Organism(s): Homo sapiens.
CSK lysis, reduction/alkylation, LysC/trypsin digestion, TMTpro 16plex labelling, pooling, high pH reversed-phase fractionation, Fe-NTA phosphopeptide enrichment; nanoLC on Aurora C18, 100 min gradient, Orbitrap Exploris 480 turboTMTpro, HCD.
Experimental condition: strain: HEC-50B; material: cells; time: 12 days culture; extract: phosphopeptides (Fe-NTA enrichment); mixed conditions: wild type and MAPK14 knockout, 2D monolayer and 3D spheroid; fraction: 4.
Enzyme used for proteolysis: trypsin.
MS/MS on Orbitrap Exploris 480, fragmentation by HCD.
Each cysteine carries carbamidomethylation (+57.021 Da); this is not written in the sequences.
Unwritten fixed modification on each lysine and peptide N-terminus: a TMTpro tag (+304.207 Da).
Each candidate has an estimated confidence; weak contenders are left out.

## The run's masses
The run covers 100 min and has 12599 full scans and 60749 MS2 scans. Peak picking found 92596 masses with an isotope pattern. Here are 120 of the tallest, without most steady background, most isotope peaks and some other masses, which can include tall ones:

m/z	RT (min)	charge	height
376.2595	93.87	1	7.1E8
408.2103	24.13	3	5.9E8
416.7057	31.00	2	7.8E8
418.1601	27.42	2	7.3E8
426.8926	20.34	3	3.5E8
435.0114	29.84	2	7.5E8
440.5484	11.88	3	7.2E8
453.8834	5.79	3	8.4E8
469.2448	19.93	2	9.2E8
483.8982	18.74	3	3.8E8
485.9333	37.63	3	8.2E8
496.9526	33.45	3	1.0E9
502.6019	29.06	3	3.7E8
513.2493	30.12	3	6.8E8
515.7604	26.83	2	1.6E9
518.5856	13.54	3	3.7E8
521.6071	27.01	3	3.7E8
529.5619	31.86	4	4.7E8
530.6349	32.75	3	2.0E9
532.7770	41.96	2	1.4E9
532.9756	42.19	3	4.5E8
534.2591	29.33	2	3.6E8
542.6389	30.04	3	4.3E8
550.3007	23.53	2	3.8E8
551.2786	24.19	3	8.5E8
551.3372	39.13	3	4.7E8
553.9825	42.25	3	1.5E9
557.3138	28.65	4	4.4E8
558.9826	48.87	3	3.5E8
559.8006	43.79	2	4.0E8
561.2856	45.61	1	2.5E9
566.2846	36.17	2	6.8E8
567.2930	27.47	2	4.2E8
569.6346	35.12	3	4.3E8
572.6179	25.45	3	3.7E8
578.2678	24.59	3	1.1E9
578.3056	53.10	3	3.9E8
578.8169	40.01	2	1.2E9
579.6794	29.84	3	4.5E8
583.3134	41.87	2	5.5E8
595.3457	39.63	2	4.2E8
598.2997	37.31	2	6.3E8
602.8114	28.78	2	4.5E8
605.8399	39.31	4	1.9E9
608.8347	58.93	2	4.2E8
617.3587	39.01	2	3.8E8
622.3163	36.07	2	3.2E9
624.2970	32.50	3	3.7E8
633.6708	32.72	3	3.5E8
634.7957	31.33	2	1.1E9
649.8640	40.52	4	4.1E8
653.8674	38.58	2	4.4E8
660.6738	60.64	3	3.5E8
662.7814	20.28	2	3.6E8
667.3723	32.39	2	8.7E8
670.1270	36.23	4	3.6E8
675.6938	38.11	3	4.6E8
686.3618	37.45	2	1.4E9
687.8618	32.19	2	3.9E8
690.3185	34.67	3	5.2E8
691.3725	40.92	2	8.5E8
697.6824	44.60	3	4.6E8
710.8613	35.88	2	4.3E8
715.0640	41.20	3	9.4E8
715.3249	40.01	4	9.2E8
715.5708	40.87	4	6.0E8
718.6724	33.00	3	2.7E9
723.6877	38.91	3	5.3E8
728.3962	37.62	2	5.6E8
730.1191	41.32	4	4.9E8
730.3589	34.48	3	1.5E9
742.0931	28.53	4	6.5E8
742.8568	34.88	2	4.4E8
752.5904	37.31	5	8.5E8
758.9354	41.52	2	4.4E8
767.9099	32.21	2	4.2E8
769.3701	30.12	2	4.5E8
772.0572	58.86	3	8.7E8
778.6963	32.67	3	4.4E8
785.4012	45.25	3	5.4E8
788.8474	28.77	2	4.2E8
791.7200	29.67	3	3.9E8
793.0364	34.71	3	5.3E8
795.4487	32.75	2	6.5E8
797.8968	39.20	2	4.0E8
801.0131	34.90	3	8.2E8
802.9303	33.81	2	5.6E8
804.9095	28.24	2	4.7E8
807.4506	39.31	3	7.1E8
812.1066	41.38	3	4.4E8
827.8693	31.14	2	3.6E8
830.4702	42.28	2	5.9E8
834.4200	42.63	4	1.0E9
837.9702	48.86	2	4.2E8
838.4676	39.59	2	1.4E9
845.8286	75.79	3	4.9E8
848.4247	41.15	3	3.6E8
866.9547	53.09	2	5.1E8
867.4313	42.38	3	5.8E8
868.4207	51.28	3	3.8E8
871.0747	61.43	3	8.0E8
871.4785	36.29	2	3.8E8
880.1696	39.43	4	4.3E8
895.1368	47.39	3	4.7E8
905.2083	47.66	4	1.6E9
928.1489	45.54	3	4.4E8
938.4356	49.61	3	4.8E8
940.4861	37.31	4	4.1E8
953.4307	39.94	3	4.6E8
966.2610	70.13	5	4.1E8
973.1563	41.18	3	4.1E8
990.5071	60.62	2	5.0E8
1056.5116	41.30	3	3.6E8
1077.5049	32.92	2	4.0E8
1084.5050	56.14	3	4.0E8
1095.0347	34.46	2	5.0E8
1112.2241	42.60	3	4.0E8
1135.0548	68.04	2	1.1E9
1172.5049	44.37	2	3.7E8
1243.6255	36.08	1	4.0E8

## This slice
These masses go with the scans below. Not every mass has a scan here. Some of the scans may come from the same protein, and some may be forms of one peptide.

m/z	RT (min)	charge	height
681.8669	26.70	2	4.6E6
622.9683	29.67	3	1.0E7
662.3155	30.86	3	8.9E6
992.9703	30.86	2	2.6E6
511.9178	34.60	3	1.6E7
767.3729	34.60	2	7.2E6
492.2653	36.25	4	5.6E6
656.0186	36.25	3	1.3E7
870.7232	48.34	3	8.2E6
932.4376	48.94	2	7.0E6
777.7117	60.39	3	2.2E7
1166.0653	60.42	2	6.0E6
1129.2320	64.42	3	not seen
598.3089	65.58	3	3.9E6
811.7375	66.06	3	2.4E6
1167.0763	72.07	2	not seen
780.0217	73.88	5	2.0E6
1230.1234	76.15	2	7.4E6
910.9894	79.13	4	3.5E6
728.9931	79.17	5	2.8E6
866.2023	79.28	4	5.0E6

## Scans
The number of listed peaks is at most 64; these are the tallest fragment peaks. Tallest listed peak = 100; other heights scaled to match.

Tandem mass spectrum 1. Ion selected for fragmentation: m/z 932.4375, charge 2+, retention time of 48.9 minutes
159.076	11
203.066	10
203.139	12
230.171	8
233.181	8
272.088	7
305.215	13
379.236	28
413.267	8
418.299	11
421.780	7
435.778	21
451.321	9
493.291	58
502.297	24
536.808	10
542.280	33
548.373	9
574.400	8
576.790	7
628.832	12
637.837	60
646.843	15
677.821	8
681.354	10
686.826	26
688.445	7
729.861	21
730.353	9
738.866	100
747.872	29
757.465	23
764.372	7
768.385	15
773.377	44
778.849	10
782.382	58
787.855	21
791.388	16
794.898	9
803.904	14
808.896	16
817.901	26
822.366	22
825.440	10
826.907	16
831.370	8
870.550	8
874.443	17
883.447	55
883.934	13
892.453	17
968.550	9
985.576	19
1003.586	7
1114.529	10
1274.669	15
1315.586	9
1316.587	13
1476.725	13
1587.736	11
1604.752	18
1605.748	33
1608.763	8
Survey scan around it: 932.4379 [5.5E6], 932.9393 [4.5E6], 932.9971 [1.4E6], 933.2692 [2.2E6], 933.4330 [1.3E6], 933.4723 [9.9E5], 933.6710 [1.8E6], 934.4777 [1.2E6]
Potential peptides:
#1 LRNS[Phospho]LDSSDSDSAL (confidence 99%)
Source protein: Uncharacterized protein C11orf96 (C11orf96, Q7Z7L8)
Peak annotations:
203.139 → y2
418.299 → b1
574.400 → b2
688.445 → b3
686.826 → b9++
787.855 → b11++
831.370 → b12++
757.465 → b4-H3PO4
870.550 → b5-H3PO4
985.576 → b6-H3PO4
536.808 → b7-H3PO4++
576.790 → b7-H2O++
1274.669 → b9-H3PO4
637.837 → b9-H3PO4++
677.821 → b9-H2O++
681.354 → b10-H3PO4++
1476.725 → b11-H3PO4
738.866 → b11-H3PO4++
778.849 → b11-H2O++
782.382 → b12-H3PO4++
822.366 → b12-H2O++
817.901 → b13-H3PO4++
883.447 → precursor-H3PO4++
159.076 → int SA
203.066 → int DS
305.215 → tag ion

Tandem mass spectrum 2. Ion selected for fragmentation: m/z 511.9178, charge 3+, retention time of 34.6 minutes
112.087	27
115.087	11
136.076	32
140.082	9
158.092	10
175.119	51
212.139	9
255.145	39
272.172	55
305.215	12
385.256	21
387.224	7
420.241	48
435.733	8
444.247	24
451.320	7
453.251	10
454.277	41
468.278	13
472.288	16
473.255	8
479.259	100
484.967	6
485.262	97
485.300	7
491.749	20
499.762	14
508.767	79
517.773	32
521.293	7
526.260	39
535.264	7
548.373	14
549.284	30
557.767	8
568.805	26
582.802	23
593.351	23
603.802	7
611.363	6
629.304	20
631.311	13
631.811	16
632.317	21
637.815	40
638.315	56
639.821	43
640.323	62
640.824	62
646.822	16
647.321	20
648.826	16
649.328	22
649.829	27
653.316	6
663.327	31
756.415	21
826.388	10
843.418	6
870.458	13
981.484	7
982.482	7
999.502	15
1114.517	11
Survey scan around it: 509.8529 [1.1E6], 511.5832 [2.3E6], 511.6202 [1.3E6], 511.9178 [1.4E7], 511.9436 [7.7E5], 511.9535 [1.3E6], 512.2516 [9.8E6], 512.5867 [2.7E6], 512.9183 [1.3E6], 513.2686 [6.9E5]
Potential peptides:
#1 DENYRS[Phospho]LPR (confidence 99%)
Source protein: Partitioning defective 3 homolog (PARD3, Q8TEW0)
Peak annotations:
175.119 → y1
272.172 → y2
385.256 → y3
420.241 → b1
549.284 → b2
663.327 → b3
826.388 → b4
491.749 → b5++
158.092 → y1-NH3
255.145 → y2-NH3
454.277 → y4-H3PO4
387.224 → y6-H3PO4++
444.247 → y7-H3PO4++
508.767 → y8-H3PO4++
526.260 → b6-H3PO4++
582.802 → b7-H3PO4++
521.293 → a2
479.259 → precursor-H3PO4+++
112.087 → Imm-R-NH3
136.076 → Imm-Y
305.215 → tag ion

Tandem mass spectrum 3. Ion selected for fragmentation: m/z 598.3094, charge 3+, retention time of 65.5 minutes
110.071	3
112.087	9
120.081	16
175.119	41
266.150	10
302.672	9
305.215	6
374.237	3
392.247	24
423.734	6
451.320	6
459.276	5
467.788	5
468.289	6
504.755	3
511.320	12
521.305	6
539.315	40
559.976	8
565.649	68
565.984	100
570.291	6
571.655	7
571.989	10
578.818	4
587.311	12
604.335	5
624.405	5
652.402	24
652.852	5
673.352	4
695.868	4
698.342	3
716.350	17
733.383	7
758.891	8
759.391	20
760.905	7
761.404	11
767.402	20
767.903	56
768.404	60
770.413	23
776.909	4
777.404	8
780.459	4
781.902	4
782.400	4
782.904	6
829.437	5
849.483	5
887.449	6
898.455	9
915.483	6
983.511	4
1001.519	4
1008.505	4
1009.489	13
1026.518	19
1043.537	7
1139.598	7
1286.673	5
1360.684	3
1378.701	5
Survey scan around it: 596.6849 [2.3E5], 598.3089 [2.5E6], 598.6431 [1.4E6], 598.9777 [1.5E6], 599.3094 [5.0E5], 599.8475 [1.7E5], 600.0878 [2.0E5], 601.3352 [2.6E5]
Potential peptides:
#1 SFLQS[Phospho]LECLRR (confidence 99%)
Source protein: Uncharacterized protein C11orf96 (C11orf96, Q7Z7L8)
Peak annotations:
175.119 → y1
604.335 → y4
302.672 → y4++
733.383 → y5
423.734 → y6++
392.247 → b1
539.315 → b2
652.402 → b3
780.459 → b4
587.311 → y4-NH3
716.350 → y5-NH3
829.437 → y6-NH3
915.483 → y7-H3PO4
1043.537 → y8-H3PO4
578.818 → y9-H3PO4++
521.305 → b2-H2O
849.483 → b5-H3PO4
511.320 → a2
624.405 → a3
565.649 → precursor-H3PO4+++
112.087 → Imm-R-NH3
120.081 → Imm-F
305.215 → tag ion
565.984 → precursor-H3PO4+++ isotope

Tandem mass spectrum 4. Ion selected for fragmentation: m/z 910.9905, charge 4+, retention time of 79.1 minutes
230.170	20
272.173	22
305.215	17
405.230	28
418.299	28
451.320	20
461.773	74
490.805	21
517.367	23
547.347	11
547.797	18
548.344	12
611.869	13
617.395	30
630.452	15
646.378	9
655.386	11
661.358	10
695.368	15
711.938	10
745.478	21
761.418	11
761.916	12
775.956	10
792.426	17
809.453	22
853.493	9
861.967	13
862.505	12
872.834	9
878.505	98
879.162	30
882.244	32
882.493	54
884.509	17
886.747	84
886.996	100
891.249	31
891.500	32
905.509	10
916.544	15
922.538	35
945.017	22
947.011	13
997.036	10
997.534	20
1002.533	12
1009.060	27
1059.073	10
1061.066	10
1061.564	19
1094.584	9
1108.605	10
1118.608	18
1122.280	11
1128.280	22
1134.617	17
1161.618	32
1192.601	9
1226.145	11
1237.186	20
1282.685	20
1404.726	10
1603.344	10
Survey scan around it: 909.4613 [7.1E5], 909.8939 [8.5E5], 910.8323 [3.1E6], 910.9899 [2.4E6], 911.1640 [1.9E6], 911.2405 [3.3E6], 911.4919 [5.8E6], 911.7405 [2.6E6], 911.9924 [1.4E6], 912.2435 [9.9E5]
Potential peptides:
#1 KSSS[Phospho]LESLQTAVAEVTLNGDIPFHRPR (confidence 30%)
#2 KS[Phospho]SSLESLQTAVAEVTLNGDIPFHRPR (confidence 30%)
#3 KSS[Phospho]SLESLQTAVAEVTLNGDIPFHRPR (confidence 25%)
Source protein: Partitioning defective 3 homolog (PARD3, Q8TEW0)
Peak annotations for the leading candidate:
272.173 → y2
809.453 → y6
405.230 → y6++
922.538 → y7
461.773 → y7++
1094.584 → y9
547.797 → y9++
661.358 → y11++
761.418 → y13++
997.036 → y18++
1061.066 → y19++
695.368 → y5-NH3
792.426 → y6-NH3
905.509 → y7-NH3
1108.605 → y20-H2O++
490.805 → b4-H3PO4++
547.347 → b5-H3PO4++
611.869 → b6-H3PO4++
655.386 → b7-H3PO4++
775.956 → b9-H3PO4++
305.215 → tag ion
761.916 → y13++ isotope
997.534 → y18++ isotope
1061.564 → y19++ isotope

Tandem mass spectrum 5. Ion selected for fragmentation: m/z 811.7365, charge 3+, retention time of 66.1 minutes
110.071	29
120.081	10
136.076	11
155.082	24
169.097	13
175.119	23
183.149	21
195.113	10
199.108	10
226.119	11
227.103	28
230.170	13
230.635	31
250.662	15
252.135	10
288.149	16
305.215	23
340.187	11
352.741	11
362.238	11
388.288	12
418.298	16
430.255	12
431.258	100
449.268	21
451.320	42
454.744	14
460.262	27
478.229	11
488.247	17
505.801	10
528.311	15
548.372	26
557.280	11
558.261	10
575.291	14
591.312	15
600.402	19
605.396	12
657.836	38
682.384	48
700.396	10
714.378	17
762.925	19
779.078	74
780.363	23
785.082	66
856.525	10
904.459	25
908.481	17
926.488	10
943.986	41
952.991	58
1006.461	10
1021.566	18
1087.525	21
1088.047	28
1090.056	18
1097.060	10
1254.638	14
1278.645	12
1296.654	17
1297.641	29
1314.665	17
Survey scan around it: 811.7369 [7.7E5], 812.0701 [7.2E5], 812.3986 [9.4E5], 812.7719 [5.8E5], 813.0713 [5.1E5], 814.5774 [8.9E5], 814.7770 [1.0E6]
Potential peptides:
#1 GS[Phospho]PPGPELPIETALDDRER (confidence 99%)
Source protein: Partitioning defective 3 homolog (PARD3, Q8TEW0)
Peak annotations:
175.119 → y1
460.262 → y3
230.635 → y3++
575.291 → y4
288.149 → y4++
488.247 → y8++
1314.665 → y11
657.836 → y11++
714.378 → y12++
904.459 → y16++
952.991 → y17++
362.238 → b1
780.363 → b5
1006.461 → b7
557.280 → y4-H2O
558.261 → y4-NH3
1296.654 → y11-H2O
1297.641 → y11-NH3
943.986 → y17-H2O++
431.258 → b2-H3PO4
528.311 → b3-H3PO4
682.384 → b5-H3PO4
908.481 → b7-H3PO4
1021.566 → b8-H3PO4
779.078 → precursor-H3PO4+++
155.082 → int PG
195.113 → int PP
199.108 → int PE-CO
227.103 → int PE
252.135 → int PPG
340.187 → int PEL
478.229 → int PPGPE
591.312 → int PPGPEL
305.215 → tag ion

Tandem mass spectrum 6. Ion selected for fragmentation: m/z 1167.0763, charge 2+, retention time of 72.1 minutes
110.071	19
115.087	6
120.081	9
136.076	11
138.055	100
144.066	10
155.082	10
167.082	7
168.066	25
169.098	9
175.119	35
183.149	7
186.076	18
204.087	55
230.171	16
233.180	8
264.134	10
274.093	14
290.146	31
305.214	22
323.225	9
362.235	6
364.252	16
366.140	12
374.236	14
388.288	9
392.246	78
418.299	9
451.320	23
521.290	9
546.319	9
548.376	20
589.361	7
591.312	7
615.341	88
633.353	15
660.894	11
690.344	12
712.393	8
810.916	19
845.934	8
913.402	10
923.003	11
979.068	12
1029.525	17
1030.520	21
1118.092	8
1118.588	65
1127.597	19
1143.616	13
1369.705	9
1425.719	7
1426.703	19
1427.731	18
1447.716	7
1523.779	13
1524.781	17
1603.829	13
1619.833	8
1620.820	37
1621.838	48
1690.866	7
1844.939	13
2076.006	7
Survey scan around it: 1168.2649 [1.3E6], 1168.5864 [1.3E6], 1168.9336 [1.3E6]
Potential peptides:
#1 SPGS[Phospho]PPGPELPIETALDDR picked at isotope +1 (confidence 99%)
Source protein: Partitioning defective 3 homolog (PARD3, Q8TEW0)
Peak annotations:
175.119 → y1
290.146 → y2
690.344 → y6
1029.525 → y9
1425.719 → y13
1619.833 → y15
392.246 → b1
546.319 → b3
615.341 → b4-H3PO4
712.393 → b5-H3PO4
364.252 → a1
591.312 → int PPGPEL
305.214 → tag ion
1030.520 → y9 isotope

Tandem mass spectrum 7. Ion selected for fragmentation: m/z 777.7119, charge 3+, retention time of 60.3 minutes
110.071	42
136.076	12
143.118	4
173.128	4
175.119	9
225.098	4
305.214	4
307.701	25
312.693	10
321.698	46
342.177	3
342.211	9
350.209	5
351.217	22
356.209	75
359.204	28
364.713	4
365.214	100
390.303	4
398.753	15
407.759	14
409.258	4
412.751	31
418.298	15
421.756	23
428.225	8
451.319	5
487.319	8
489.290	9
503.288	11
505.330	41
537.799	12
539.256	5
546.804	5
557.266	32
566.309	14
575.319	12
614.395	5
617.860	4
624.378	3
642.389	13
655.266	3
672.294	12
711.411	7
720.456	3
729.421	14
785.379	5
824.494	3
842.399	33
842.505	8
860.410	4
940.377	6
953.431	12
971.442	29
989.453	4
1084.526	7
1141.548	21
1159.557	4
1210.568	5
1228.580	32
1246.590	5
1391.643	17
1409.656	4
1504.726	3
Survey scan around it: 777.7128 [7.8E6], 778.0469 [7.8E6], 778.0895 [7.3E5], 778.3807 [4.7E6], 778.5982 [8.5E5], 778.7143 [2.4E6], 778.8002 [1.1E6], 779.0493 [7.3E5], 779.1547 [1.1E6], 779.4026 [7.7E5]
Potential peptides:
#1 ISHSLYSGIEGLDES[Phospho]PSR (confidence 99%)
Source protein: Partitioning defective 3 homolog (PARD3, Q8TEW0)
Peak annotations:
175.119 → y1
359.204 → y3
940.377 → y8
418.298 → b1
505.330 → b2
642.389 → b3
321.698 → b3++
729.421 → b4
365.214 → b4++
842.505 → b5
421.756 → b5++
503.288 → b6++
546.804 → b7++
575.319 → b8++
342.177 → y3-NH3
428.225 → y4-H3PO4
557.266 → y5-H3PO4
672.294 → y6-H3PO4
785.379 → y7-H3PO4
842.399 → y8-H3PO4
971.442 → y9-H3PO4
1084.526 → y10-H3PO4
1141.548 → y11-H3PO4
1228.580 → y12-H3PO4
655.266 → y12-NH3++
1391.643 → y13-H3PO4
1504.726 → y14-H3PO4
487.319 → b2-H2O
624.378 → b3-H2O
312.693 → b3-H2O++
711.411 → b4-H2O
356.209 → b4-H2O++
824.494 → b5-H2O
412.751 → b5-H2O++
537.799 → b7-H2O++
566.309 → b8-H2O++
390.303 → a1
614.395 → a3
225.098 → int SH
110.071 → Imm-H
136.076 → Imm-Y
305.214 → tag ion

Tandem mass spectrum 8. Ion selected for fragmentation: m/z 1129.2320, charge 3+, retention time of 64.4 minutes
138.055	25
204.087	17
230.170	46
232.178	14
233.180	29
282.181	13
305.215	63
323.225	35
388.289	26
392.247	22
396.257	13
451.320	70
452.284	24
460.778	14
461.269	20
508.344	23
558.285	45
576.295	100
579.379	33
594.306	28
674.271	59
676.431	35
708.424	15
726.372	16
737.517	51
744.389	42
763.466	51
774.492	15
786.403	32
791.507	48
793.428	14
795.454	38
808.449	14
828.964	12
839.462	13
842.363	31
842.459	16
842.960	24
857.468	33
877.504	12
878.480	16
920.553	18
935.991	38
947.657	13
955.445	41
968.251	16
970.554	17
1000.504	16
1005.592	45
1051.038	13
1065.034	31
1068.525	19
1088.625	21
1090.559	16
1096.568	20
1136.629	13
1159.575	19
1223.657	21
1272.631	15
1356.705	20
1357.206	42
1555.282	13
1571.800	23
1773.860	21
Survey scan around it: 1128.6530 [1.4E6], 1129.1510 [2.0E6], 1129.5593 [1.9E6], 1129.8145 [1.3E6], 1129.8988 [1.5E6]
Potential peptides:
#1 SS[Phospho]DPALIGLSTSVSDSNFSSEEPSRK (confidence 95%)
Source protein: Partitioning defective 3 homolog (PARD3, Q8TEW0)
Peak annotations:
451.320 → y1
791.507 → y4
396.257 → y4++
920.553 → y5
460.778 → y5++
1136.629 → y7
1223.657 → y8
1571.800 → y11
786.403 → y11++
1773.860 → y13
1159.575 → y19++
1356.705 → y23++
392.247 → b1
674.271 → b3
842.363 → b5
955.445 → b6
1068.525 → b7
461.269 → b2-H3PO4
576.295 → b3-H3PO4
744.389 → b5-H3PO4
857.468 → b6-H3PO4
970.554 → b7-H3PO4
1096.568 → precursor-H3PO4+++
282.181 → int PAL
452.284 → int PALIG
305.215 → tag ion
1357.206 → y23++ isotope

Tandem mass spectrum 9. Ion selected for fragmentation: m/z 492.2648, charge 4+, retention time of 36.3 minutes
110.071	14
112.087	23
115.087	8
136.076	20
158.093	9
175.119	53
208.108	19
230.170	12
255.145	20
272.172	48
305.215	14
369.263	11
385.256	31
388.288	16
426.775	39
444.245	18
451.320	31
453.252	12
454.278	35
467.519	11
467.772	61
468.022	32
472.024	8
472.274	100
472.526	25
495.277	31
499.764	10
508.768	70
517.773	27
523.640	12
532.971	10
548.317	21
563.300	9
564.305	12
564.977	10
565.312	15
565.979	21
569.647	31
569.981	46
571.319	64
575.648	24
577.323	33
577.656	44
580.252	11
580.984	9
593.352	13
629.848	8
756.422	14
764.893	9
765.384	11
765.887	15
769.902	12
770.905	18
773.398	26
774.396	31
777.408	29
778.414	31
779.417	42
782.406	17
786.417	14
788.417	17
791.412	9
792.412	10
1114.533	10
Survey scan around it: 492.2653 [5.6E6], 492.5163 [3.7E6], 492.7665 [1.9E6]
Relative to scan 2, the neutral mass is about 432.30 Da heavier. The peaks in common include that scan's y1, y2 and y3.
Potential peptides:
#1 KDENYRS[Phospho]LPR (confidence 99%)
Source protein: Partitioning defective 3 homolog (PARD3, Q8TEW0)
Peak annotations:
175.119 → y1
272.172 → y2
385.256 → y3
369.263 → b1++
426.775 → b2++
548.317 → b4++
629.848 → b5++
472.274 → b6+++
158.093 → y1-NH3
255.145 → y2-NH3
454.278 → y4-H3PO4
444.245 → y7-H3PO4++
508.768 → y8-H3PO4++
467.772 → precursor-H3PO4++++
112.087 → Imm-R-NH3
136.076 → Imm-Y
305.215 → tag ion
468.022 → precursor-H3PO4++++ isotope

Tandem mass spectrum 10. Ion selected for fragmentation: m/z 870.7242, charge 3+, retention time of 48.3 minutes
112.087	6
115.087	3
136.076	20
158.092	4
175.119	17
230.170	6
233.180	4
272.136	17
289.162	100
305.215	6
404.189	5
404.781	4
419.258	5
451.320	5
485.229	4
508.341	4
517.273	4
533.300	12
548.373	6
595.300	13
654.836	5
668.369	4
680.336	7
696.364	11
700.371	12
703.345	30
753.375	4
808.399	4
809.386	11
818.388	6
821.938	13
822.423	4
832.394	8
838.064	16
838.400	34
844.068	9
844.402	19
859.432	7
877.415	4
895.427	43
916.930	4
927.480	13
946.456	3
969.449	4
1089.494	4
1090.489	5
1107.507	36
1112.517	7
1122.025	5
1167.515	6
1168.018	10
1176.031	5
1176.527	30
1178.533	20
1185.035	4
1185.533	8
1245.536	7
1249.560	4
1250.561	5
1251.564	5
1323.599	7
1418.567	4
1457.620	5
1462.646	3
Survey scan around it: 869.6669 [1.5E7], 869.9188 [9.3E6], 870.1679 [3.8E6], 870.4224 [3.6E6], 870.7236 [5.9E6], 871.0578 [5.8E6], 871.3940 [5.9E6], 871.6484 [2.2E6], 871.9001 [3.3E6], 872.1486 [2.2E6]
Potential peptides:
#1 NNYYSSRFS[Phospho]PDSQYIDNR (confidence 99%)
Source protein: Partitioning defective 3 homolog (PARD3, Q8TEW0)
Peak annotations:
175.119 → y1
289.162 → y2
404.189 → y3
517.273 → y4
680.336 → y5
808.399 → y6
895.427 → y7
1107.507 → y9
419.258 → b1
533.300 → b2
696.364 → b3
859.432 → b4
946.456 → b5
595.300 → b7++
158.092 → y1-NH3
272.136 → y2-NH3
877.415 → y7-H2O
1089.494 → y9-H2O
1090.489 → y9-NH3
1176.527 → y10-H3PO4
1323.599 → y11-H3PO4
703.345 → b9-H3PO4++
809.386 → b11-H3PO4++
916.930 → b13-H3PO4++
1112.517 → b16-H3PO4++
668.369 → a3
838.064 → precursor-H3PO4+++
112.087 → Imm-R-NH3
136.076 → Imm-Y
305.215 → tag ion
838.400 → precursor-H3PO4+++ isotope

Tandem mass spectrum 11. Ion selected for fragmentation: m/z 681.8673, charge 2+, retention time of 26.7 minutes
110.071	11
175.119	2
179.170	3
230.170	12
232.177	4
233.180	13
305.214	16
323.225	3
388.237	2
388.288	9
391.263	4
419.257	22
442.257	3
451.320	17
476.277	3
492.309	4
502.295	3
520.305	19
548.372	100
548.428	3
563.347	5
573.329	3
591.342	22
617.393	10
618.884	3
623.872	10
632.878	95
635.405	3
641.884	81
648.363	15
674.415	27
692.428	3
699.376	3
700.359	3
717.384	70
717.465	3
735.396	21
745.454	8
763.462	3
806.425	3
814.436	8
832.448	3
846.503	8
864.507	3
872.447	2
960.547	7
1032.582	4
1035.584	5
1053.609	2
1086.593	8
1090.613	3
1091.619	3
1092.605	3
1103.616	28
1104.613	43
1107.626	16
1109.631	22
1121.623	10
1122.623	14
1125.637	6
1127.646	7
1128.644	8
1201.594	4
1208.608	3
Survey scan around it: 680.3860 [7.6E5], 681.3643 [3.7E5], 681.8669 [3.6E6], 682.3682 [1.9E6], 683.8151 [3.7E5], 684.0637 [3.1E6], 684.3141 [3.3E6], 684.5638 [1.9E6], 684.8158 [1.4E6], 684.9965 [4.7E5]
Potential peptides:
#1 NTAGS[Phospho]PK (confidence 99%)
Source protein: Partitioning defective 3 homolog (PARD3, Q8TEW0)
Peak annotations:
451.320 → y1
548.372 → y2
419.257 → b1
520.305 → b2
591.342 → b3
648.363 → b4
617.393 → y3-H3PO4
674.415 → y4-H3PO4
745.454 → y5-H3PO4
846.503 → y6-H3PO4
502.295 → b2-H2O
573.329 → b3-H2O
717.384 → b5-H3PO4
814.436 → b6-H3PO4
391.263 → a1
492.309 → a2
563.347 → a3
632.878 → precursor-H3PO4++
305.214 → tag ion

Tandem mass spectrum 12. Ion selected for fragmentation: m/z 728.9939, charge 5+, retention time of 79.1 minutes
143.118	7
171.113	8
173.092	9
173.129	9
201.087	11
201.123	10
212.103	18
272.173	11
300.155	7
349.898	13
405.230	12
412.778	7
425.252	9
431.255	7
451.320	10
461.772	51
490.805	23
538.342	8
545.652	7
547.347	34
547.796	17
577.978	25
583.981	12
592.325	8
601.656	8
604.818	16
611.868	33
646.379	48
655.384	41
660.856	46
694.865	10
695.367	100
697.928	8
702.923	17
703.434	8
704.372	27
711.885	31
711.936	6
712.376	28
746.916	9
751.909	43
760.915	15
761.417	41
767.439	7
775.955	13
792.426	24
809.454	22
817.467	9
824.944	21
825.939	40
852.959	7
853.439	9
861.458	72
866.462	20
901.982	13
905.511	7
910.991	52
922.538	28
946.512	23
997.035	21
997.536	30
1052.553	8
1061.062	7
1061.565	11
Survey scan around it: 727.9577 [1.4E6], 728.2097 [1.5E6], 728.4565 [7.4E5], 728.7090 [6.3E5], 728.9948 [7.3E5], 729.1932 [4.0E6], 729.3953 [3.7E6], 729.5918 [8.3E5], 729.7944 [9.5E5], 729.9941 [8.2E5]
Potential peptides:
#1 KSSS[Phospho]LESLQTAVAEVTLNGDIPFHRPR (confidence 45%)
#2 KSS[Phospho]SLESLQTAVAEVTLNGDIPFHRPR (confidence 35%)
#3 KS[Phospho]SSLESLQTAVAEVTLNGDIPFHRPR (confidence 15%)
Source protein: Partitioning defective 3 homolog (PARD3, Q8TEW0)
Peak annotations for the leading candidate:
272.173 → y2
809.454 → y6
405.230 → y6++
922.538 → y7
461.772 → y7++
547.796 → y9++
604.818 → y10++
711.885 → y12++
761.417 → y13++
825.939 → y14++
861.458 → y15++
946.512 → y17++
997.035 → y18++
1061.062 → y19++
412.778 → b2++
660.856 → b6++
704.372 → b7++
760.915 → b8++
824.944 → b9++
910.991 → b11++
695.367 → y5-NH3
792.426 → y6-NH3
905.511 → y7-NH3
1052.553 → y19-NH3++
490.805 → b4-H3PO4++
547.347 → b5-H3PO4++
611.868 → b6-H3PO4++
655.384 → b7-H3PO4++
751.909 → b8-H2O++
775.955 → b9-H3PO4++
866.462 → b10-H2O++
901.982 → b11-H2O++
143.118 → int AV-CO
171.113 → int AV
173.092 → int TA
173.129 → int SL-CO
201.087 → int AE
201.123 → int SL
300.155 → int VAE
997.536 → y18++ isotope
1061.565 → y19++ isotope

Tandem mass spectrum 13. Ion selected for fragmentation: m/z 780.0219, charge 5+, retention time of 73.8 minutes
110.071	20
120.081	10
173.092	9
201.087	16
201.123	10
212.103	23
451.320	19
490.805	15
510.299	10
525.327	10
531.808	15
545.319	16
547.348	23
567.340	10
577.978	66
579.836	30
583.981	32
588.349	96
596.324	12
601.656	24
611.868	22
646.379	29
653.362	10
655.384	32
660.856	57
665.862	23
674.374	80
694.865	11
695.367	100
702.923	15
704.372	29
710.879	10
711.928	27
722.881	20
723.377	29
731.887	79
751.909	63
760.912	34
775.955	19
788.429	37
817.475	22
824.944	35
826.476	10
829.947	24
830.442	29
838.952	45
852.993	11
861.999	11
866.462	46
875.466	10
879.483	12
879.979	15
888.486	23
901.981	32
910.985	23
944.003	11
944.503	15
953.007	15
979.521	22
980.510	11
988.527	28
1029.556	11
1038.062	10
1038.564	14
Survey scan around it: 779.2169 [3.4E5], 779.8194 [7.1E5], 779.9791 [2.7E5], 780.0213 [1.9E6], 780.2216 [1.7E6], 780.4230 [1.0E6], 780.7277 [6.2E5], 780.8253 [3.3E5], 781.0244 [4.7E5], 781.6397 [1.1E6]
Potential peptides:
#1 KSSS[Phospho]LESLQTAVAEVTLN[Deamidated]GDIPFHRPRPR picked at isotope +1 (confidence 90%)
Source protein: Partitioning defective 3 homolog (PARD3, Q8TEW0)
Peak annotations:
525.327 → y4
531.808 → y8++
588.349 → y9++
674.374 → y11++
731.887 → y12++
788.429 → y13++
838.952 → y14++
888.486 → y15++
953.007 → y16++
988.527 → y17++
1038.062 → y18++
660.856 → b6++
704.372 → b7++
760.912 → b8++
824.944 → b9++
875.466 → b10++
910.985 → b11++
579.836 → y9-NH3++
665.862 → y11-NH3++
722.881 → y12-H2O++
723.377 → y12-NH3++
829.947 → y14-H2O++
830.442 → y14-NH3++
879.483 → y15-H2O++
879.979 → y15-NH3++
944.003 → y16-H2O++
944.503 → y16-NH3++
979.521 → y17-H2O++
1029.556 → y18-NH3++
490.805 → b4-H3PO4++
547.348 → b5-H3PO4++
611.868 → b6-H3PO4++
655.384 → b7-H3PO4++
695.367 → b7-H2O++
711.928 → b8-H3PO4++
751.909 → b8-H2O++
775.955 → b9-H3PO4++
826.476 → b10-H3PO4++
866.462 → b10-H2O++
861.999 → b11-H3PO4++
901.981 → b11-H2O++
173.092 → int TA
201.087 → int AE
201.123 → int SL
110.071 → Imm-H
120.081 → Imm-F
1038.564 → y18++ isotope

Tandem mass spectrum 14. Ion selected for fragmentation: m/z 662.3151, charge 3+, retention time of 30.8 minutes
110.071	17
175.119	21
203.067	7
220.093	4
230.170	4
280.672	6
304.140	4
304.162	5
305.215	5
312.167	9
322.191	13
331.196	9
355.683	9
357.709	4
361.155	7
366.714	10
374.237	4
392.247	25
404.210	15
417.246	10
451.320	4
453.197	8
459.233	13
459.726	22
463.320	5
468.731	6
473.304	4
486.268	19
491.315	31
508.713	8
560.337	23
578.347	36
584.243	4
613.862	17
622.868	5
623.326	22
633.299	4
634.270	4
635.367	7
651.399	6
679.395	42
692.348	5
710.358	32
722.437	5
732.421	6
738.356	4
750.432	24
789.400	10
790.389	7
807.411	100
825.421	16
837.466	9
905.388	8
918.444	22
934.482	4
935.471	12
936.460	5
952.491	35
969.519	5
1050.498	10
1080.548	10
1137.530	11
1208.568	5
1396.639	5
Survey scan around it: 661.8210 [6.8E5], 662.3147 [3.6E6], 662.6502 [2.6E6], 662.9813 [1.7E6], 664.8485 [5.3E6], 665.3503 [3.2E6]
Potential peptides:
#1 SVSTASDQPSHS[Phospho]LER (confidence 99%)
Source protein: Partitioning defective 3 homolog (PARD3, Q8TEW0)
Peak annotations:
175.119 → y1
304.162 → y2
417.246 → y3
584.243 → y4
361.155 → y5++
905.388 → y7
453.197 → y7++
392.247 → b1
491.315 → b2
578.347 → b3
679.395 → b4
750.432 → b5
837.466 → b6
952.491 → b7
1080.548 → b8
486.268 → y4-H3PO4
623.326 → y5-H3PO4
312.167 → y5-H3PO4++
710.358 → y6-H3PO4
355.683 → y6-H3PO4++
807.411 → y7-H3PO4
404.210 → y7-H3PO4++
935.471 → y8-H3PO4
508.713 → y8-NH3++
1050.498 → y9-H3PO4
1137.530 → y10-H3PO4
1208.568 → y11-H3PO4
1396.639 → y13-H3PO4
473.304 → b2-H2O
560.337 → b3-H2O
732.421 → b5-H2O
934.482 → b7-H2O
692.348 → b11-H2O++
463.320 → a2
651.399 → a4
722.437 → a5
203.067 → int SD
110.071 → Imm-H
305.215 → tag ion

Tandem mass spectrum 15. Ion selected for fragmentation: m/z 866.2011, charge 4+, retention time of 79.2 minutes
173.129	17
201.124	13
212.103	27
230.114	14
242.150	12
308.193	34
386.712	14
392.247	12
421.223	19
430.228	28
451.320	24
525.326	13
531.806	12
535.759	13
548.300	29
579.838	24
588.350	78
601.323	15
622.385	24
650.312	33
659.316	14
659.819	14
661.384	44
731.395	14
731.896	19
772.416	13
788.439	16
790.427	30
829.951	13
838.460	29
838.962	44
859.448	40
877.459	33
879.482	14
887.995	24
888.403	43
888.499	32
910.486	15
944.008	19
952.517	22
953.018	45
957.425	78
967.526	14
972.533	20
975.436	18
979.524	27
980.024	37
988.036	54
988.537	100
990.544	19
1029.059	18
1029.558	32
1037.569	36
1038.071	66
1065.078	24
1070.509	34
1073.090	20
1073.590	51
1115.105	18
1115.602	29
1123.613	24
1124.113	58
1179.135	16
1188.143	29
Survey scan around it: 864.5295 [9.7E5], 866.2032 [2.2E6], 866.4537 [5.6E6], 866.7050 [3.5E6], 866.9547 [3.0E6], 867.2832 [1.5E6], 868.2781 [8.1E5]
Potential peptides:
#1 SS[Phospho]SLESLQTAVAEVTLNGDIPFHRPRPR (confidence 50%)
#2 SSS[Phospho]LESLQTAVAEVTLNGDIPFHRPRPR (confidence 45%)
Source protein: Partitioning defective 3 homolog (PARD3, Q8TEW0)
Peak annotations for the leading candidate:
525.326 → y4
531.806 → y8++
588.350 → y9++
731.395 → y12++
838.460 → y14++
887.995 → y15++
952.517 → y16++
988.036 → y17++
1037.569 → y18++
1073.090 → y19++
1123.613 → y20++
392.247 → b1
888.403 → b5
975.436 → b6
579.838 → y9-NH3++
829.951 → y14-NH3++
879.482 → y15-NH3++
944.008 → y16-NH3++
979.524 → y17-NH3++
1029.059 → y18-NH3++
1115.105 → y20-NH3++
1179.135 → y21-NH3++
548.300 → b3-H3PO4
661.384 → b4-H3PO4
790.427 → b5-H3PO4
877.459 → b6-H3PO4
957.425 → b6-H2O
990.544 → b7-H3PO4
1070.509 → b7-H2O
173.129 → int SL-CO
201.124 → int SL
212.103 → int QT-H2O
230.114 → int QT
242.150 → int LQ
430.228 → int SLQT
731.896 → y12++ isotope
838.962 → y14++ isotope
888.499 → y15++ isotope
953.018 → y16++ isotope
980.024 → y17-NH3++ isotope
988.537 → y17++ isotope
1029.558 → y18-NH3++ isotope
1038.071 → y18++ isotope
1073.590 → y19++ isotope
1115.602 → y20-NH3++ isotope
1124.113 → y20++ isotope

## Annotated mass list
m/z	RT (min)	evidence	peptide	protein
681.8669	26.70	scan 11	NTAGS[Phospho]PK	PARD3
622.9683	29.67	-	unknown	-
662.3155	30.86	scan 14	SVSTASDQPSHS[Phospho]LER	PARD3
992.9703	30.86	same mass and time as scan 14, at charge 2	SVSTASDQPSHS[Phospho]LER	PARD3
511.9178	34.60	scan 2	DENYRS[Phospho]LPR	PARD3
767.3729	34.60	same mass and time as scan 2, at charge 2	DENYRS[Phospho]LPR	PARD3
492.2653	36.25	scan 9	KDENYRS[Phospho]LPR	PARD3
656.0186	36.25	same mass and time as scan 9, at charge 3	KDENYRS[Phospho]LPR	PARD3
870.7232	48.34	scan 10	NNYYSSRFS[Phospho]PDSQYIDNR	PARD3
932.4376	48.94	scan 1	LRNS[Phospho]LDSSDSDSAL	C11orf96
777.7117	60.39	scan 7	ISHSLYSGIEGLDES[Phospho]PSR	PARD3
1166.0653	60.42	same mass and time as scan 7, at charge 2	ISHSLYSGIEGLDES[Phospho]PSR	PARD3
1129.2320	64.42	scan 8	SS[Phospho]DPALIGLSTSVSDSNFSSEEPSRK	PARD3
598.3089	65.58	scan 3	SFLQS[Phospho]LECLRR	C11orf96
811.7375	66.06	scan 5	GS[Phospho]PPGPELPIETALDDRER	PARD3
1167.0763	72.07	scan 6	SPGS[Phospho]PPGPELPIETALDDR picked at isotope +1	PARD3
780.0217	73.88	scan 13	KSSS[Phospho]LESLQTAVAEVTLN[Deamidated]GDIPFHRPRPR picked at isotope +1	PARD3
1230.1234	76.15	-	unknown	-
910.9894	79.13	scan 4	KSSS[Phospho]LESLQTAVAEVTLNGDIPFHRPR (site uncertain)	PARD3
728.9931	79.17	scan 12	KSSS[Phospho]LESLQTAVAEVTLNGDIPFHRPR (site uncertain)	PARD3
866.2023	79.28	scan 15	SS[Phospho]SLESLQTAVAEVTLNGDIPFHRPRPR (site uncertain)	PARD3

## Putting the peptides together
- Scans 1 and 3: 2 peptides of Uncharacterized protein C11orf96 (C11orf96, Q7Z7L8). These scans cover residues 82-92 and 109-122 of its 122 residues.
- Scans 2, 4, 5, 6, 7, 8, 9, 10, 11, 12, 13, 14 and 15: 12 peptides of Partitioning defective 3 homolog (PARD3, Q8TEW0). These scans cover residues 143-168, 183-189, 195-204, 375-392, 692-712, 714-731, 886-914 and 962-976 of its 1356 residues.